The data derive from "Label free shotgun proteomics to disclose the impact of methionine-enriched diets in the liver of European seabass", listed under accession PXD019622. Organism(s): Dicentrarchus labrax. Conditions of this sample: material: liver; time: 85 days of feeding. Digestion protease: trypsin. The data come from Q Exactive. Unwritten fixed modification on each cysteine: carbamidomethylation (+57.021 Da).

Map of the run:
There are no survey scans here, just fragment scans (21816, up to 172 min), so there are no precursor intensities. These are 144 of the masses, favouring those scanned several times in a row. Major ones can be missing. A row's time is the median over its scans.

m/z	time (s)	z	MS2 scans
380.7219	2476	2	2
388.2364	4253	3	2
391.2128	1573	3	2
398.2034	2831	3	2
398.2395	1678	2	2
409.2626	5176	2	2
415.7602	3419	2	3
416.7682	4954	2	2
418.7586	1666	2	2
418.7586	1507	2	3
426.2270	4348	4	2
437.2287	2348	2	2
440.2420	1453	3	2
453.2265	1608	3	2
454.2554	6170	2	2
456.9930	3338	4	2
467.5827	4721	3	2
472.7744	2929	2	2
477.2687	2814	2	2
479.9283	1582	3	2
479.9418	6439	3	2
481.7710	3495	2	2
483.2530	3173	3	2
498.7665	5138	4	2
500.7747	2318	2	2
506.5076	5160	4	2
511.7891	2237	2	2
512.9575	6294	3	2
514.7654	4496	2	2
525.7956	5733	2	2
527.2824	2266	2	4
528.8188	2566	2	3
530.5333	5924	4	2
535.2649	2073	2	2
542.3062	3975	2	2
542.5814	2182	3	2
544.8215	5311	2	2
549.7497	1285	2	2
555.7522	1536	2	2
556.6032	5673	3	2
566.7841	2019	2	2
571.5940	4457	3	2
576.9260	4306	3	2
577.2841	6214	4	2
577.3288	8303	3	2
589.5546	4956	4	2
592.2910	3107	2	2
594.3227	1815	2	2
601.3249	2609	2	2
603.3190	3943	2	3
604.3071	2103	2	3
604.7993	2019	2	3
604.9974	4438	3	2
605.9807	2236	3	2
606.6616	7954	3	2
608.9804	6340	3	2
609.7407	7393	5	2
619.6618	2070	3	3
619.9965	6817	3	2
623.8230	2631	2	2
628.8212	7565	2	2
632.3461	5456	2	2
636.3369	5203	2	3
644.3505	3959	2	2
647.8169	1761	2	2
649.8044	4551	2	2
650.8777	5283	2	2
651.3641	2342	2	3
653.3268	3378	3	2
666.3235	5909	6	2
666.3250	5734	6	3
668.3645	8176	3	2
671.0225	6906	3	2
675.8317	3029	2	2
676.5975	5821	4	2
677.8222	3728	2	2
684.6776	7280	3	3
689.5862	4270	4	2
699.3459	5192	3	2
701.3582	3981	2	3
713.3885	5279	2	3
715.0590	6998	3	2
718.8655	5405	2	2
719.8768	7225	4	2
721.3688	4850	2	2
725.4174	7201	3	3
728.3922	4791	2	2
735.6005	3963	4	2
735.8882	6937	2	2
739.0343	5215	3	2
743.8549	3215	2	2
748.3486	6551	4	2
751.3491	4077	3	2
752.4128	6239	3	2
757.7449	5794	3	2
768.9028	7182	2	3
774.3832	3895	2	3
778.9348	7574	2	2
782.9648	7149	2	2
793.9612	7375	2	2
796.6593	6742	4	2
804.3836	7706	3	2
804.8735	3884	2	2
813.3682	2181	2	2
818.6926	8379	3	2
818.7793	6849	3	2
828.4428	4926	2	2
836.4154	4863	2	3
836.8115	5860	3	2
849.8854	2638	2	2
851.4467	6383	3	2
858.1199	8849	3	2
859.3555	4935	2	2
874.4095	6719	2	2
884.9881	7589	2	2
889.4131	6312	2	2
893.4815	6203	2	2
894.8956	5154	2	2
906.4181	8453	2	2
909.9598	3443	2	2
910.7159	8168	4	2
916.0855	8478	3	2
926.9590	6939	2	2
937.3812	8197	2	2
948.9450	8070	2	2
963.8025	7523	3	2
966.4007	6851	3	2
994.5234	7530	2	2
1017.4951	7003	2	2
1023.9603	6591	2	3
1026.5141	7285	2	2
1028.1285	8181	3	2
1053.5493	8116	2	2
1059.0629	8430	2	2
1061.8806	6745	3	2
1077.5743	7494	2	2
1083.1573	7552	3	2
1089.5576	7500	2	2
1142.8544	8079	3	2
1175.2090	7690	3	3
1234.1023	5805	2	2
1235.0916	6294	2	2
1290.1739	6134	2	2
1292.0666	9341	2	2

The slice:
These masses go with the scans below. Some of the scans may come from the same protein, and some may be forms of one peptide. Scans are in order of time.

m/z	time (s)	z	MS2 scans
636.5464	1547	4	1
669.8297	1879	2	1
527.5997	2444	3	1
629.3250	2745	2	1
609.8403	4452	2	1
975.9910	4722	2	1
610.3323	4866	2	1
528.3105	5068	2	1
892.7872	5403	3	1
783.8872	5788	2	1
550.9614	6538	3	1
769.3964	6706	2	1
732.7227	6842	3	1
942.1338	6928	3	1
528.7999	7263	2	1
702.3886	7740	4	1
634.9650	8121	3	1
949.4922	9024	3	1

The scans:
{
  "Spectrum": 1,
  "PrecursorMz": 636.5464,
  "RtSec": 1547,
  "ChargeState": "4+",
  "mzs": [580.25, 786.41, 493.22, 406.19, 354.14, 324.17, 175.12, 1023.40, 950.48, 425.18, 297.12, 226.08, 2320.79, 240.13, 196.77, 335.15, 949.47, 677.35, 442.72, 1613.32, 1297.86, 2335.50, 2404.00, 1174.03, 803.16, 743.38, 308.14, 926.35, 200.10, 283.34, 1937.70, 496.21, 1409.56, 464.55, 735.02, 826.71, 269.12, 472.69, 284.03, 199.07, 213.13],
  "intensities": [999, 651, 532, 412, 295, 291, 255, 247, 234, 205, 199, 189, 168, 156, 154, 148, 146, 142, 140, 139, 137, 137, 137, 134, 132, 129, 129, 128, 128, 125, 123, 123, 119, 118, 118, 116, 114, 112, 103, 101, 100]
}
Peak assignments:
175.12  y1 +R
335.15  y2 +C
406.19  y3 +A
493.22  y4 +S
580.25  y5 +S
926.35  y8 +EGC
1023.40  y9 +P
226.08  b2-H2O
297.12  b3-H2O
354.14  b4-H2O
425.18  b5-H2O
496.21  b6-H2O
200.10  AGA internal
Possible identities:
* ENAGAAEKPITIHSTPEGCSSACR (prob. 90%)
Source protein: Insulin-like growth factor 2 mRNA binding protein 2a (igf2bp2a, A0A8C4HY24)

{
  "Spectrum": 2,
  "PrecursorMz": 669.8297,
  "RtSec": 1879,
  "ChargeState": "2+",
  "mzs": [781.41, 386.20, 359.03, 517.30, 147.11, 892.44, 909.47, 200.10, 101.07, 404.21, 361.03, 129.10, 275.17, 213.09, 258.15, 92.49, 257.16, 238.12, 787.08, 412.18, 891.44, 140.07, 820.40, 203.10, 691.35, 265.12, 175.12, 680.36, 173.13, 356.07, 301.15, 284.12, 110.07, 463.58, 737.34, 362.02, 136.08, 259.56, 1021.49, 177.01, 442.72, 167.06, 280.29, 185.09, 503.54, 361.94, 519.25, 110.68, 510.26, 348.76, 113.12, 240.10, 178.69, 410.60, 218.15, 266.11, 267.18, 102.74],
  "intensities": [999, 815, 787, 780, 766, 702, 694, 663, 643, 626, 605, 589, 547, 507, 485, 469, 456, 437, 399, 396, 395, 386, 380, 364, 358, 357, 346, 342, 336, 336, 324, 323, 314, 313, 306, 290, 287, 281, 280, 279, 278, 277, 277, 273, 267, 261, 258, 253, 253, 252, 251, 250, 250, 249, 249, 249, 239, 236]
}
Peak assignments:
147.11  y1 +K
275.17  y2 +Q
404.21  y3 +E
517.30  y4 +L
680.36  y5 +Y
781.41  y6 +T
909.47  y7 +Q
129.10  y1-H2O
257.16  y2-H2O
258.15  y2-NH3
386.20  y3-H2O
892.44  y7-NH3
510.26  y8-H2O^2
213.09  b2-H2O
284.12  b3-H2O
412.18  b4-H2O
203.10  a2
301.15  TAQ internal
101.07  imm. Q
136.08  imm. Y
Possible identities:
* ETAQQTYLEQK (prob. 99%)
Source protein: Eukaryotic translation initiation factor 3 subunit B (EIF3B, A0A8C4FBR0)

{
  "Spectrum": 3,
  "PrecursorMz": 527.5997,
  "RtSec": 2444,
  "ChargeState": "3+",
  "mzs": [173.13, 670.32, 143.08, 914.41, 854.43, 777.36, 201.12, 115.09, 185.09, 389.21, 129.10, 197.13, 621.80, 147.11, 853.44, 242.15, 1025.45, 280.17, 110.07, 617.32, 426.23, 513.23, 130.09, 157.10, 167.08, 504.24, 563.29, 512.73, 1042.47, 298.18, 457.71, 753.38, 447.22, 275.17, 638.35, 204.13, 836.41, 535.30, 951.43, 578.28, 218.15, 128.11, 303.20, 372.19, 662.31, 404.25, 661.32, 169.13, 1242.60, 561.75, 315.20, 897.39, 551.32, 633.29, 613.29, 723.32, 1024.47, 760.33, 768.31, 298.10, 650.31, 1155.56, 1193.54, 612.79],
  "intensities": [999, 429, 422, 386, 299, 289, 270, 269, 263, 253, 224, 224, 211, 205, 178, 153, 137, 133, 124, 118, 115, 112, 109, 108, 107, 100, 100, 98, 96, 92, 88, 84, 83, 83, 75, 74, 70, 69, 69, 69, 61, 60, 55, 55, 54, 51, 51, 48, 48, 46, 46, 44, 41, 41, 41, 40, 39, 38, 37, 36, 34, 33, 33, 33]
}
Peak assignments:
147.11  y1 +K
218.15  y2 +A
275.17  y3 +G
389.21  y4 +N
504.24  y5 +D
617.32  y6 +L
777.36  y7 +C
914.41  y8 +H
457.71  y8^2
1042.47  y9 +Q
1155.56  y10 +I
578.28  y10^2
1242.60  y11 +S
621.80  y11^2
670.32  y12^2 +P
447.22  y12^3
143.08  b2 +AA
242.15  b3 +V
426.23  b5 +PS
129.10  y1-H2O
130.09  y1-NH3
201.12  y2-NH3
372.19  y4-NH3
760.33  y7-NH3
897.39  y8-NH3
1024.47  y9-H2O
1025.45  y9-NH3
512.73  y9-H2O^2
513.23  y9-NH3^2
612.79  y11-H2O^2
613.29  y11-NH3^2
661.32  y12-H2O^2
115.09  a2
157.10  PS-CO internal
167.08  PS-H2O internal
169.13  VP-CO internal
185.09  PS internal
197.13  VP internal
280.17  PSI-H2O internal
298.10  HC internal
298.18  PSI internal
563.29  PSIQH internal
723.32  PSIQHC internal
110.07  imm. H
Possible identities:
* AAVPSIQHCLDNGAK (prob. 99%)
Source protein: Phosphoglycerate kinase (pgk1, A0A8C4IFY6)

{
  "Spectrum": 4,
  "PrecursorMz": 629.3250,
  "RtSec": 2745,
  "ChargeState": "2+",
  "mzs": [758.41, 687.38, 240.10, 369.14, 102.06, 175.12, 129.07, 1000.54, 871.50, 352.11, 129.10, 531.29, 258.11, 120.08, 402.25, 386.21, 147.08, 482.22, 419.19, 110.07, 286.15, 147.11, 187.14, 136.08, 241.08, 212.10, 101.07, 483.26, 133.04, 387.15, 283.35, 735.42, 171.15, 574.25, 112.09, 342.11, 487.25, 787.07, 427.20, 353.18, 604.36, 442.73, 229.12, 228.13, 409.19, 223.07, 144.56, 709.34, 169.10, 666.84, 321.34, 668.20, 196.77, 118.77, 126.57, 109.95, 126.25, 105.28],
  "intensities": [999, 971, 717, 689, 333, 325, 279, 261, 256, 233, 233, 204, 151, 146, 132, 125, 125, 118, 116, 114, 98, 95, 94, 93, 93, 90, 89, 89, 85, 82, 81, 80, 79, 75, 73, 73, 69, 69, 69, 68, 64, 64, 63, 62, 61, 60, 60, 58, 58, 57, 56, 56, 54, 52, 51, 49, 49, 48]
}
Peak assignments:
175.12  y1 +R
402.25  y3 +VQ
531.29  y4 +E
687.38  y6 +GV
758.41  y7 +A
871.50  y8 +L
1000.54  y9 +E
258.11  b2 +EQ
387.15  b3 +E
286.15  y2-NH3
240.10  b2-H2O
241.08  b2-NH3
369.14  b3-H2O
482.22  b4-H2O
102.06  a1
129.07  AG internal
228.13  VQ internal
229.12  VE internal
101.07  imm. Q
112.09  imm. R-NH3
Possible identities:
* EQELAGVEVQR (prob. 99%)
Source protein: Epidermal growth factor receptor kinase substrate 8-like protein 1 (eps8a, A0A8P4G399)

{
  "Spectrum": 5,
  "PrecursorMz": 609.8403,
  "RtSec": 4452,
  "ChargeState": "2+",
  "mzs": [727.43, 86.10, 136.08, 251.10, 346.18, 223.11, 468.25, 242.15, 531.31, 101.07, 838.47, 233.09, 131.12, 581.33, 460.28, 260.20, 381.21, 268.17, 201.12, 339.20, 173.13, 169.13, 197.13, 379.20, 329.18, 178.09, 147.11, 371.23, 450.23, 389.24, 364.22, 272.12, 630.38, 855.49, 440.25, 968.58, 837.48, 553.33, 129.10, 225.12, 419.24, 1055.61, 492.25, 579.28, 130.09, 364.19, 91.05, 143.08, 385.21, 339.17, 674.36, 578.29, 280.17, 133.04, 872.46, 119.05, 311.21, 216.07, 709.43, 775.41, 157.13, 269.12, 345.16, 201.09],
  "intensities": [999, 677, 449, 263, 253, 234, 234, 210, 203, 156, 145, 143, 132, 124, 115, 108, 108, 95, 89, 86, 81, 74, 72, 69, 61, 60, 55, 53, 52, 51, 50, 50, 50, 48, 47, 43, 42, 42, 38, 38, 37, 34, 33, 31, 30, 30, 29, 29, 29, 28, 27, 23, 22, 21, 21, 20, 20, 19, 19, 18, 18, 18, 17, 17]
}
Peak assignments:
147.11  y1 +K
260.20  y2 +L
389.24  y3 +E
460.28  y4 +A
531.31  y5 +A
630.38  y6 +V
727.43  y7 +P
364.22  y7^2
855.49  y8 +Q
968.58  y9 +L
1055.61  y10 +S
251.10  b2 +YS
364.19  b3 +L
492.25  b4 +Q
129.10  y1-H2O
130.09  y1-NH3
371.23  y3-H2O
837.48  y8-H2O
838.47  y8-NH3
419.24  y8-H2O^2
233.09  b2-H2O
346.18  b3-H2O
223.11  a2
143.08  AA internal
169.13  PV-CO internal
173.13  SL-CO internal
197.13  PV internal
201.09  AE internal
201.12  SL internal
242.15  LQ internal
268.17  PVA internal
272.12  AAE internal
329.18  SLQ internal
339.20  LQP internal
385.21  AAEL internal
468.25  PVAAE internal
581.33  PVAAEL internal
86.10  imm. L/I
101.07  imm. Q
136.08  imm. Y
Possible identities:
* YSLQPVAAELK (prob. 99%)
Source protein: Phosphoglycerate kinase (pgk1, A0A8C4IFY6)

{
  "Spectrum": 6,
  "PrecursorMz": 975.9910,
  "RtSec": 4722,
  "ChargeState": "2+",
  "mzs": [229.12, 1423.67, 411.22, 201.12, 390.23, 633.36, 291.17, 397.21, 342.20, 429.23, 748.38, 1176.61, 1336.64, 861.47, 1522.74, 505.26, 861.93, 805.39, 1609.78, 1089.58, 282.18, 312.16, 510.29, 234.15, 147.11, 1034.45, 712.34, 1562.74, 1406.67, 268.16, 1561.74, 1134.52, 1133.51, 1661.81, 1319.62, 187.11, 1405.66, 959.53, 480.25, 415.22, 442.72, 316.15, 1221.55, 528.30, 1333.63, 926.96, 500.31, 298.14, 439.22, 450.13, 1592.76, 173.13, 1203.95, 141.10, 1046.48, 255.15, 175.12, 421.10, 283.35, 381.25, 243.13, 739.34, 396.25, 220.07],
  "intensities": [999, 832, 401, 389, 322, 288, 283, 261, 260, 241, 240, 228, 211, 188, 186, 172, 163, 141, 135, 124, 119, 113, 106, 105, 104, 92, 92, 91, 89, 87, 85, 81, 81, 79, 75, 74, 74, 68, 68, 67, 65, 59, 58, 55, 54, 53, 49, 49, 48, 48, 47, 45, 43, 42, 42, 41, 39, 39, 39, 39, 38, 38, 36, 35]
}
Peak assignments: nothing assigned
Possible identities: no confident match

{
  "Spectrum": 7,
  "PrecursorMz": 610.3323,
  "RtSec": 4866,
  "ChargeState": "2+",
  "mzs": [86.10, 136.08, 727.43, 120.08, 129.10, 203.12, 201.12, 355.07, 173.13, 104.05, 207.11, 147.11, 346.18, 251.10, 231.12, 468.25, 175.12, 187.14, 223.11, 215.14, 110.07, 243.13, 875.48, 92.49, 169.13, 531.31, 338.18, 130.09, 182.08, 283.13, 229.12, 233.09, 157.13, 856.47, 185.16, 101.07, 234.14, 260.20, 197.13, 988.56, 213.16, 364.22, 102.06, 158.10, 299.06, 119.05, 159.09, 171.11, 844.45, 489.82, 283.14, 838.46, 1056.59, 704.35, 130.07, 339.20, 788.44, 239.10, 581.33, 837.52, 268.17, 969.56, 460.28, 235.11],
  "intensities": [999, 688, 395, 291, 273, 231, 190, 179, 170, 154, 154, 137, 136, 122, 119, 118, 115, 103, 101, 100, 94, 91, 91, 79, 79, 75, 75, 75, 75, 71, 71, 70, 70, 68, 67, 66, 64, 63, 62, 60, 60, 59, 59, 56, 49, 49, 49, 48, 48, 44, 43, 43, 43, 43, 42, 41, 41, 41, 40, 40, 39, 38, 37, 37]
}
Against scan 5, this peptide measures about 0.98 Da heavier. Recurring here: that scan's b2, y1, y2, y4, y5, y7 and y7^2. Shifted by that mass: that scan's y8 to 856.47, y9 to 969.56, y10 to 1056.59.
Peak assignments:
147.11  y1 +K
260.20  y2 +L
460.28  y4 +AE
531.31  y5 +A
727.43  y7 +PV
364.22  y7^2
856.47  y8 +Q(+0.98)
969.56  y9 +L
1056.59  y10 +S
251.10  b2 +YS
129.10  y1-H2O
130.09  y1-NH3
838.46  y8-H2O
233.09  b2-H2O
346.18  b3-H2O
223.11  a2
169.13  PV-CO internal
171.11  VA internal
173.13  SL-CO internal
197.13  PV internal
201.12  SL internal
215.14  LQ(+0.98)-CO internal
243.13  LQ(+0.98) internal
268.17  PVA internal
339.20  PVAA internal
468.25  PVAAE internal
581.33  PVAAEL internal
86.10  imm. L/I
102.06  imm. E
136.08  imm. Y
Possible identities:
* YSLQ(+0.98)PVAAELK (prob. 99%)
Source protein: Phosphoglycerate kinase (pgk1, A0A8C4IFY6)

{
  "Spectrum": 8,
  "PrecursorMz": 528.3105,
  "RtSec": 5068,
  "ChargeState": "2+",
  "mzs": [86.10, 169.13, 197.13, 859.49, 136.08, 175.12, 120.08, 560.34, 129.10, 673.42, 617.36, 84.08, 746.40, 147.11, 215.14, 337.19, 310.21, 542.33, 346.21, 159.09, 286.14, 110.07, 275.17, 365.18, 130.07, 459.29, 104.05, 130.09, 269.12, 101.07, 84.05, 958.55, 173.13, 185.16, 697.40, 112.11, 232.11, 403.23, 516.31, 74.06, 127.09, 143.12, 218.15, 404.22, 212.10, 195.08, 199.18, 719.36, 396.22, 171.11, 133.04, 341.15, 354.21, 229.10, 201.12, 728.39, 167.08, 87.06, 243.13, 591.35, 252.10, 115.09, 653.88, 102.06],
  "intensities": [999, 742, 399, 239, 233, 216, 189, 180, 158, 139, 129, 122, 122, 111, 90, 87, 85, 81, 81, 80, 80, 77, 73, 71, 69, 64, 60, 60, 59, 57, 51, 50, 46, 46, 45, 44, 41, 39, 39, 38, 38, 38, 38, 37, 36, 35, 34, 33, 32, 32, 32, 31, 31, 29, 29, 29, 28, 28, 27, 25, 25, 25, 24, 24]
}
Peak assignments:
175.12  y1 +R
403.23  y3 +ID
516.31  y4 +L
617.36  y5 +T
746.40  y6 +E
859.49  y7 +L
958.55  y8 +V
197.13  b2 +PV
310.21  b3 +L
728.39  y6-H2O
169.13  a2
215.14  TL internal
243.13  LE internal
74.06  imm. T
84.05  imm. E-H2O
86.10  imm. L/I
102.06  imm. E
Possible identities:
* PVLETLIDR (prob. 90%)
Source protein: UDP-glucuronosyltransferase (A0A8P4G494)

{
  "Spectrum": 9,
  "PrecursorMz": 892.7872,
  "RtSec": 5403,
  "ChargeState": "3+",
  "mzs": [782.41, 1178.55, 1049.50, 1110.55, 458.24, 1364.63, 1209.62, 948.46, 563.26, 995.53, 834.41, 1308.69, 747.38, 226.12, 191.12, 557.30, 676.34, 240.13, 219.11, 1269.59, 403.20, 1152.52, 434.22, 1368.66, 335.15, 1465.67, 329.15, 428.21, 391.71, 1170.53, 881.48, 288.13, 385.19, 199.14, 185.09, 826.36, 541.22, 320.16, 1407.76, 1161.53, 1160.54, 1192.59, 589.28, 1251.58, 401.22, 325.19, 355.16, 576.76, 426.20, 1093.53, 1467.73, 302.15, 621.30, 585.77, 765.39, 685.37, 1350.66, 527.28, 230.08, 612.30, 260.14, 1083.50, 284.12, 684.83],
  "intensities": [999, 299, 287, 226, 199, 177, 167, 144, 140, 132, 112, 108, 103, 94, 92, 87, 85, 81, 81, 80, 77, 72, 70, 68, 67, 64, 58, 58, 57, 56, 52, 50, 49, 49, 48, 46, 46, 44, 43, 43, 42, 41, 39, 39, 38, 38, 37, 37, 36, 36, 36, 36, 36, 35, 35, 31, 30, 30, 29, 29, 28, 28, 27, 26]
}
Peak assignments:
401.22  y3 +PER
458.24  y4 +G
557.30  y5 +V
685.37  y6 +Q
782.41  y7 +P
391.71  y7^2
881.48  y8 +V
995.53  y9 +N
1110.55  y10 +D
1209.62  y11 +V
1308.69  y12 +V
1407.76  y13 +V
612.30  b5
1083.50  b10
1170.53  b11 +S
585.77  b11^2
1269.59  b12 +V
1368.66  b13 +V
684.83  b13^2
1467.73  b14 +V
765.39  y7-NH3
1093.53  y10-NH3
1192.59  y11-NH3
240.13  b2-H2O
1152.52  b11-H2O
576.76  b11-H2O^2
1251.58  b12-H2O
1350.66  b13-H2O
199.14  VV internal
226.12  PQ internal
230.08  DN internal
284.12  GPE internal
325.19  VPQ internal
329.15  QEA internal
355.16  PQE internal
426.20  PQEA internal
428.21  VVDN internal
541.22  PQEAD internal
Possible identities:
* EKPQEADGIDSVVVVDNVPQVGPER (prob. 99%)
Source protein: Eukaryotic translation initiation factor 3 subunit B (EIF3B, A0A8C4FBR0)

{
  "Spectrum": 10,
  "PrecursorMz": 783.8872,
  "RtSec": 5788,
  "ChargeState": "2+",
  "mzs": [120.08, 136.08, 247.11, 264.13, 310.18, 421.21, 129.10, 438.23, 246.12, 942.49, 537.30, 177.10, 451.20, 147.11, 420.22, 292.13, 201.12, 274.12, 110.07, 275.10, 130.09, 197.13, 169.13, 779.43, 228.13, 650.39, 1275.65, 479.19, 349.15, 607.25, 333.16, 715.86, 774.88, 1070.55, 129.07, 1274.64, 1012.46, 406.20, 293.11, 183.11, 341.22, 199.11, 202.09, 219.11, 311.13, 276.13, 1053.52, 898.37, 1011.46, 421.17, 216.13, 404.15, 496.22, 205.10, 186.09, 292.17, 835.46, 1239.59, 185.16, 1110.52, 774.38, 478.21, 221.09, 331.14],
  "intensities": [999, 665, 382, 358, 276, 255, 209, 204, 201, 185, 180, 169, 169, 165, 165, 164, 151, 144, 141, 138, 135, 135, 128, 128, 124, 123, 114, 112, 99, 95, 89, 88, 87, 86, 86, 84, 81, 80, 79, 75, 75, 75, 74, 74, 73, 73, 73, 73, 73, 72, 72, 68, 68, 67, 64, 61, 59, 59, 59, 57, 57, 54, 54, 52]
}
Peak assignments: nothing assigned
Possible identities: unidentified

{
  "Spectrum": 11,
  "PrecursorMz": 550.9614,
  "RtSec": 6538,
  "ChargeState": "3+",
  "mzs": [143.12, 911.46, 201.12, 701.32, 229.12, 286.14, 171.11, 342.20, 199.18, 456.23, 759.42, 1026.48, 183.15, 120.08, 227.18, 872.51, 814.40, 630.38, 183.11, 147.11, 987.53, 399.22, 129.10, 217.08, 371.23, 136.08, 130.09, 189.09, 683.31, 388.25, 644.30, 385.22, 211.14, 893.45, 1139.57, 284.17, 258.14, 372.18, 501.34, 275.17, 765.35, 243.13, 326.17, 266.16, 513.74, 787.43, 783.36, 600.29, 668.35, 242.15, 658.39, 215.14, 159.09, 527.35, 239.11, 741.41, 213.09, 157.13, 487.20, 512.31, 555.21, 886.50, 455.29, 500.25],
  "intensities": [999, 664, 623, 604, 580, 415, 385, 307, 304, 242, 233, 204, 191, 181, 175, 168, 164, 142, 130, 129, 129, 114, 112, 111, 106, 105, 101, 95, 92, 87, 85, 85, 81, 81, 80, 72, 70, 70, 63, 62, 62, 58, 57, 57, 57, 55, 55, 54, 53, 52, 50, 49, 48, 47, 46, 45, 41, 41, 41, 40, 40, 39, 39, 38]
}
Peak assignments:
147.11  y1 +K
284.17  y2 +H
385.22  y3 +T
500.25  y4 +D
644.30  y6 +GS
701.32  y7 +G
814.40  y8 +L
911.46  y9 +P
456.23  y9^2
1026.48  y10 +D
513.74  y10^2
1139.57  y11 +L
171.11  b2 +GL
286.14  b3 +D
399.22  b4 +I
512.31  b5 +I
129.10  y1-H2O
130.09  y1-NH3
266.16  y2-H2O
683.31  y7-H2O
893.45  y9-H2O
143.12  a2
258.14  a3
371.23  a4
183.15  PL-CO internal
189.09  DT-CO internal
199.18  II-CO internal
201.12  LD-CO internal
211.14  PL internal
213.09  DP internal
217.08  DT internal
227.18  II internal
229.12  LD internal
239.11  TH internal
326.17  LDP internal
342.20  LDI internal
455.29  LDII internal
Possible identities:
* GLDIILDPLGGSDTHK (prob. 99%)
Source protein: Vesicle amine transport 1 (vat1, A0A8C4HM03)

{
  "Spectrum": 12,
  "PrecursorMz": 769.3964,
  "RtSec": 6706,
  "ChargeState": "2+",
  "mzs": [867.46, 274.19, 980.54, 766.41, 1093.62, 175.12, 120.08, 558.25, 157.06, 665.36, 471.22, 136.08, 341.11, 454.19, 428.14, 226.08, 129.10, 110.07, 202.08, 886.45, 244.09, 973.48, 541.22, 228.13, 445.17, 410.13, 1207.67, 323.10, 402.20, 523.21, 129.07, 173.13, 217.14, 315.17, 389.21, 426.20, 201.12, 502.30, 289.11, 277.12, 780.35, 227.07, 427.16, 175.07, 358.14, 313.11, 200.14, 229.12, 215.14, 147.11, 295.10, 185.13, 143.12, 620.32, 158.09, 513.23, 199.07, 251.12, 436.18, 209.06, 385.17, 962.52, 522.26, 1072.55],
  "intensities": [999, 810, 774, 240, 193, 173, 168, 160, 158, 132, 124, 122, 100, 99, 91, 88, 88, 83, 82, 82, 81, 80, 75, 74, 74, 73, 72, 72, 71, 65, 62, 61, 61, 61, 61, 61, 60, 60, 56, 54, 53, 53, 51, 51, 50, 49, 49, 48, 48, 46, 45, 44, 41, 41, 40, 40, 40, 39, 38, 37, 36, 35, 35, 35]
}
Peak assignments: nothing assigned
Possible identities: unidentified

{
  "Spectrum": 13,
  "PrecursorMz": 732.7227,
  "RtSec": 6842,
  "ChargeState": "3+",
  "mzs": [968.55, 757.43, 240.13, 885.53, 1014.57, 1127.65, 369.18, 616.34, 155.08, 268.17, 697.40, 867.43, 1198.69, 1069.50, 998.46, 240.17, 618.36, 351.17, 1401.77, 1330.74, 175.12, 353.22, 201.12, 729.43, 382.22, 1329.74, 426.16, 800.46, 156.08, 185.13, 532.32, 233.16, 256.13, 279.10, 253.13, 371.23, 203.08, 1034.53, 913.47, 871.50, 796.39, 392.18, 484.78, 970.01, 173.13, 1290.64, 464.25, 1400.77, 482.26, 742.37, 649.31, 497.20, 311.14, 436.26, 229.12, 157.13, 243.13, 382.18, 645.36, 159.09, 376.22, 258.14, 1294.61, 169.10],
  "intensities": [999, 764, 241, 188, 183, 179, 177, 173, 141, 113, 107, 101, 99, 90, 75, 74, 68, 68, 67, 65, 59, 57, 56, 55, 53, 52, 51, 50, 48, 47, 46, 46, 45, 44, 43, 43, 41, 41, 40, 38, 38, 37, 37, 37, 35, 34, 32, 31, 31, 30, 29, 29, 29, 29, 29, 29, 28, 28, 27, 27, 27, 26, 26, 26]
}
Peak assignments:
376.22  y3 +PFL
532.32  y4 +R
757.43  y6 +PQ
885.53  y7 +K
1014.57  y8 +E
1127.65  y9 +L
1198.69  y10 +A
1329.74  y11 +M
1400.77  y12 +A
913.47  y15^2 +DYF
970.01  y16^2 +L
1034.53  y17^2 +E
258.14  b2 +KE
371.23  b3 +L
649.31  b5 +DY
796.39  b6 +F
867.43  b7 +A
998.46  b8 +M
1069.50  b9 +A
240.13  b2-H2O
353.22  b3-H2O
1294.61  b11-NH3
157.13  AL-CO internal
185.13  AL internal
201.12  LD-CO internal
203.08  AM internal
229.12  LD internal
243.13  EL internal
279.10  DY internal
311.14  YF internal
382.18  YFA internal
382.22  PQR internal
392.18  LDY internal
426.16  DYF internal
497.20  DYFA internal
1330.74  y11 M+1
Possible identities:
* KELDYFAMALEKPQRPFL (prob. 99%)
Source protein: Phosphoglycerate kinase (pgk1, A0A8C4IFY6)

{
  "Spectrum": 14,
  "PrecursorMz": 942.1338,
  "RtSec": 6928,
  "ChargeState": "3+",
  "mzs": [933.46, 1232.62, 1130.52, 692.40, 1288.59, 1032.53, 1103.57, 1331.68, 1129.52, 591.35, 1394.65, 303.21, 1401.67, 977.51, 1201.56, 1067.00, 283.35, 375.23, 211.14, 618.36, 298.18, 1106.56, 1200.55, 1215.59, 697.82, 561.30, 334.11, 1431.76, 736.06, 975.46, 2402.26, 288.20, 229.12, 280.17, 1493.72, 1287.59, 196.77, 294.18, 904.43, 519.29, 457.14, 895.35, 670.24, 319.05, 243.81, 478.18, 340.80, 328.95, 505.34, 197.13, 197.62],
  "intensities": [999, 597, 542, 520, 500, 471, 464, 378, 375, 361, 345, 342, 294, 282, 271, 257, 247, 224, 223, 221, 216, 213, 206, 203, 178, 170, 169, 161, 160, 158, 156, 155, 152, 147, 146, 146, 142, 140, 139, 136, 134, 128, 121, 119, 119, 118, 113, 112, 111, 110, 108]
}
Peak assignments:
303.21  y2 +RK
519.29  y4 +TD
618.36  y5 +V
933.46  y8 +GEE
1032.53  y9 +V
1103.57  y10 +A
1232.62  y11 +E
1331.68  y12 +V
1067.00  y20^2
1215.59  y23^2 +PVT
211.14  b2 +LP
298.18  b3 +S
591.35  b6 +PPV
692.40  b7 +T
977.51  b10 +PGM
1106.56  b11 +E
1394.65  b14 +CAG
1493.72  b15 +V
280.17  b3-H2O
197.13  PV internal
229.12  VE internal
294.18  PPV internal
Possible identities:
* LPSPPVTPGMECAGVVEAVGEEVTDRK (prob. 85%)
* PLSPPVTPGMECAGVVEAVGEEVTDRK (prob. 10%)
Source protein: Vesicle amine transport 1 (vat1, A0A8C4HM03)

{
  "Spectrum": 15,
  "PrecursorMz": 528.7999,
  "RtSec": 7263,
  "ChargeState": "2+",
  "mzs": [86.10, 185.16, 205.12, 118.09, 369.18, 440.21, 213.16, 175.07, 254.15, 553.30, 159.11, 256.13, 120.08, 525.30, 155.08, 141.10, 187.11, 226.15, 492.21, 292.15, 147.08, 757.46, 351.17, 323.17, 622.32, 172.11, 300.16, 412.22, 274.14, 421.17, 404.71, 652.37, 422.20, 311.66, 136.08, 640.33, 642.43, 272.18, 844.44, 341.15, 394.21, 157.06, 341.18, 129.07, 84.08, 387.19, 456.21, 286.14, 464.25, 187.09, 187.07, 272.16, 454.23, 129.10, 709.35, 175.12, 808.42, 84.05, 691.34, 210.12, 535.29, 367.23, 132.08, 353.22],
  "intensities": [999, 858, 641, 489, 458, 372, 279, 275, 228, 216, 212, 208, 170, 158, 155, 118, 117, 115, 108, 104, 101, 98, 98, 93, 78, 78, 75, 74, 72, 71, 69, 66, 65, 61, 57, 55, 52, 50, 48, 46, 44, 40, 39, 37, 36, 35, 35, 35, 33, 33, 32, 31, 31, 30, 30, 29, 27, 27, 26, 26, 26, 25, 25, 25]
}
Peak assignments:
118.09  y1 +V
205.12  y2 +S
292.15  y3 +S
844.44  y9
213.16  b2 +VL
367.23  b4 +PG
652.37  b7 +VDA
187.11  y2-H2O
274.14  y3-H2O
185.16  a2
147.08  SS-CO internal
155.08  PG internal
157.06  SS-H2O internal
175.07  SS internal
187.07  DA internal
254.15  PGV internal
272.16  ALS internal
286.14  VDA internal
300.16  DAL internal
369.18  PGVD internal
387.19  DALS internal
440.21  PGVDA internal
553.30  PGVDAL internal
86.10  imm. L/I
Possible identities:
* VLPGVDALSSV (prob. 99%)
Source protein: Phosphoglycerate kinase (pgk1, A0A8C4IFY6)

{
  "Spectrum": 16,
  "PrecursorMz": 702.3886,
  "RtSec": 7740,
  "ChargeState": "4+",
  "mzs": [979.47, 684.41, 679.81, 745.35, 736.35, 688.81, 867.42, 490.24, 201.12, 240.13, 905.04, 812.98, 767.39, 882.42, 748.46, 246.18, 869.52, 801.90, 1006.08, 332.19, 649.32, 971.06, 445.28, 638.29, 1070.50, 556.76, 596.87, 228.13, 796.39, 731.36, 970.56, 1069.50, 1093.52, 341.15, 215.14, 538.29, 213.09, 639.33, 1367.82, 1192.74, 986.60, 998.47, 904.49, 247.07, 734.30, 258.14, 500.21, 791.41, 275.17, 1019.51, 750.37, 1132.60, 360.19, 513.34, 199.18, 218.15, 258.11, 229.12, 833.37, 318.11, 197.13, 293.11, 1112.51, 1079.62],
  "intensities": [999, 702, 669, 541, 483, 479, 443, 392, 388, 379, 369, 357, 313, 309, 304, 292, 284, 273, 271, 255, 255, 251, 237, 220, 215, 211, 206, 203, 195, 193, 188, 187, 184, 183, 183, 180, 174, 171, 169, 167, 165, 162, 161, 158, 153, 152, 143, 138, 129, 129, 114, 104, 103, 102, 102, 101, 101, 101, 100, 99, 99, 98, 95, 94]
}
Compared with scan 13, this peptide measures about 610.38 Da heavier. The peaks in common include that scan's b2, b5, b6, b7, b8 and b9. Shifted by that mass: scan 13's y3 to 986.60 (y10 here), y6 to 1367.82 (y13 here).
Peak assignments:
218.15  y2 +AK
275.17  y3 +G
332.19  y4 +G
445.28  y5 +L
986.60  y10
1367.82  y13 +PQR
684.41  y13^2
748.46  y14^2 +K
812.98  y15^2 +E
869.52  y16^2 +L
905.04  y17^2 +A
970.56  y18^2 +M
1006.08  y19^2 +A
1079.62  y20^2 +F
258.14  b2 +KE
649.32  b5 +LDY
796.39  b6 +F
867.42  b7 +A
998.47  b8 +M
1069.50  b9 +A
201.12  y2-NH3
240.13  b2-H2O
228.13  LGG internal
971.06  y18^2 M+1
1070.50  b9 M+1
Possible identities:
* KELDYFAMALEKPQRPFLAILGGAK (prob. 99%)
Source protein: Phosphoglycerate kinase (pgk1, A0A8C4IFY6)

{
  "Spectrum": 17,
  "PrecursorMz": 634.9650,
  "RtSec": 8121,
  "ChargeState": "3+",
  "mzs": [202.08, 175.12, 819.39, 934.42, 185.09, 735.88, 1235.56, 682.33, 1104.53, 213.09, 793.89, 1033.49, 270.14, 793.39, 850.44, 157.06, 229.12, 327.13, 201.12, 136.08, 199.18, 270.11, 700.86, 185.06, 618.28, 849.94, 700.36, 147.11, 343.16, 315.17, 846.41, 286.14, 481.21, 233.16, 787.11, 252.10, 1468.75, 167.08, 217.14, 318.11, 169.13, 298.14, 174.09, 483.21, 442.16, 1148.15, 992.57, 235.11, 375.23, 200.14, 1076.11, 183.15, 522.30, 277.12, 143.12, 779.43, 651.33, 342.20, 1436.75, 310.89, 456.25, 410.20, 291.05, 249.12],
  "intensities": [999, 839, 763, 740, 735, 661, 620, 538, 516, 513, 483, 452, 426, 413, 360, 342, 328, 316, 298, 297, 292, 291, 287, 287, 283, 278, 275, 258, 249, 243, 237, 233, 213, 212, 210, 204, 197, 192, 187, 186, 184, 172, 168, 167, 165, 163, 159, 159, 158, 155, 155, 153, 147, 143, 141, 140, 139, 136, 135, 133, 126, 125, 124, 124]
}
Peak assignments:
175.12  y1 +R
375.23  y3 +SI
522.30  y4 +F
682.33  y5 +C
819.39  y6 +H
410.20  y6^2
934.42  y7 +D
1033.49  y8 +V
1104.53  y9 +A
1235.56  y10 +M
618.28  y10^2
213.09  b2 +DP
270.11  b3 +G
327.13  b4 +G
442.16  b5 +D
252.10  b3-H2O
185.09  a2
286.14  GDL internal
342.20  DLL internal
343.16  GGDL internal
Possible identities:
* DPGGDLLMAVDHCFSIR (prob. 99%)
Source protein: Selenocysteine-specific elongation factor (eefsec, A0A8C4F7U8)

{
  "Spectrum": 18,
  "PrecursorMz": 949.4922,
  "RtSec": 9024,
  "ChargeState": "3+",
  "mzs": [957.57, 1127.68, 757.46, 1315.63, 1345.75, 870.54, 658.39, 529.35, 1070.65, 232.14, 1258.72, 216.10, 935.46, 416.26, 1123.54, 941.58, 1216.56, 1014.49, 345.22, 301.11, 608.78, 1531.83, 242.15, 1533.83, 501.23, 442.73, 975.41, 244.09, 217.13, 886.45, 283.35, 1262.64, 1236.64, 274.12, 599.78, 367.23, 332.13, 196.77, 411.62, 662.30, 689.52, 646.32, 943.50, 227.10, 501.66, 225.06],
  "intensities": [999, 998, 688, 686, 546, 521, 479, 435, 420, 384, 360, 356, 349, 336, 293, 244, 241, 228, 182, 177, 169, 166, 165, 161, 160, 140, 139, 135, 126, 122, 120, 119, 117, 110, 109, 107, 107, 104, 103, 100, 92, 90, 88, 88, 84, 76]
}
Peak assignments:
232.14  y2 +GR
345.22  y3 +I
416.26  y4 +A
529.35  y5 +L
658.39  y6 +E
757.46  y7 +V
870.54  y8 +L
957.57  y9 +S
1070.65  y10 +L
1127.68  y11 +G
1258.72  y12 +M
1345.75  y13 +S
1531.83  y14 +W
242.15  b2 +LQ
1014.49  b9
1216.56  b11 +SD
608.78  b11^2
1315.63  b12 +V
599.78  b11-H2O^2
216.10  QS internal
274.12  WS internal
Possible identities:
* LQGTHYSVQSDVWSMGLSLVELAIGR (prob. 99%)
Source protein: Dual specificity mitogen-activated protein kinase kinase 2 (A0A8C4E8N9)

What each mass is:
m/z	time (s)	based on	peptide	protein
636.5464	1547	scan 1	ENAGAAEKPITIHSTPEGCSSACR	igf2bp2a
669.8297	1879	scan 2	ETAQQTYLEQK	EIF3B
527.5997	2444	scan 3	AAVPSIQHCLDNGAK	pgk1
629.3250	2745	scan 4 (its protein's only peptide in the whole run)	EQELAGVEVQR	eps8a (rests on one peptide)
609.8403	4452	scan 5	YSLQPVAAELK	pgk1
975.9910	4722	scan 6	no label	-
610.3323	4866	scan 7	YSLQ(+0.98)PVAAELK	pgk1
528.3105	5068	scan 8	PVLETLIDR	UDP-glucuronosyltransferase (A0A8P4G494)
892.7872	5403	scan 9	EKPQEADGIDSVVVVDNVPQVGPER	EIF3B
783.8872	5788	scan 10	no label	-
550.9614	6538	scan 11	GLDIILDPLGGSDTHK	vat1
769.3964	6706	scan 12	no label	-
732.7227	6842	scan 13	KELDYFAMALEKPQRPFL	pgk1
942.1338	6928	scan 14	LPSPPVTPGMECAGVVEAVGEEVTDRK	vat1
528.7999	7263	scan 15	VLPGVDALSSV	pgk1
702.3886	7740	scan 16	KELDYFAMALEKPQRPFLAILGGAK	pgk1
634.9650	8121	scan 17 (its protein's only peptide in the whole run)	DPGGDLLMAVDHCFSIR	eefsec (rests on one peptide)
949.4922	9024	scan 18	LQGTHYSVQSDVWSMGLSLVELAIGR	Dual specificity mitogen-activated protein kinase kinase 2 (A0A8C4E8N9)

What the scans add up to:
- Scans 2 and 9: 2 peptides of Eukaryotic translation initiation factor 3 subunit B (EIF3B, A0A8C4FBR0). These scans cover residues 42-66 and 629-639 of its 680 residues.
- Scans 3, 5, 7, 13, 15 and 16: 5 peptides of Phosphoglycerate kinase (pgk1, A0A8C4IFY6). These scans cover residues 42-56, 76-86, 193-217 and 408-418 of its 418 residues.
- Scans 11 and 14: 2 peptides of Vesicle amine transport 1 (vat1, A0A8C4HM03). These scans cover residues 116-142 and 269-284 of its 469 residues.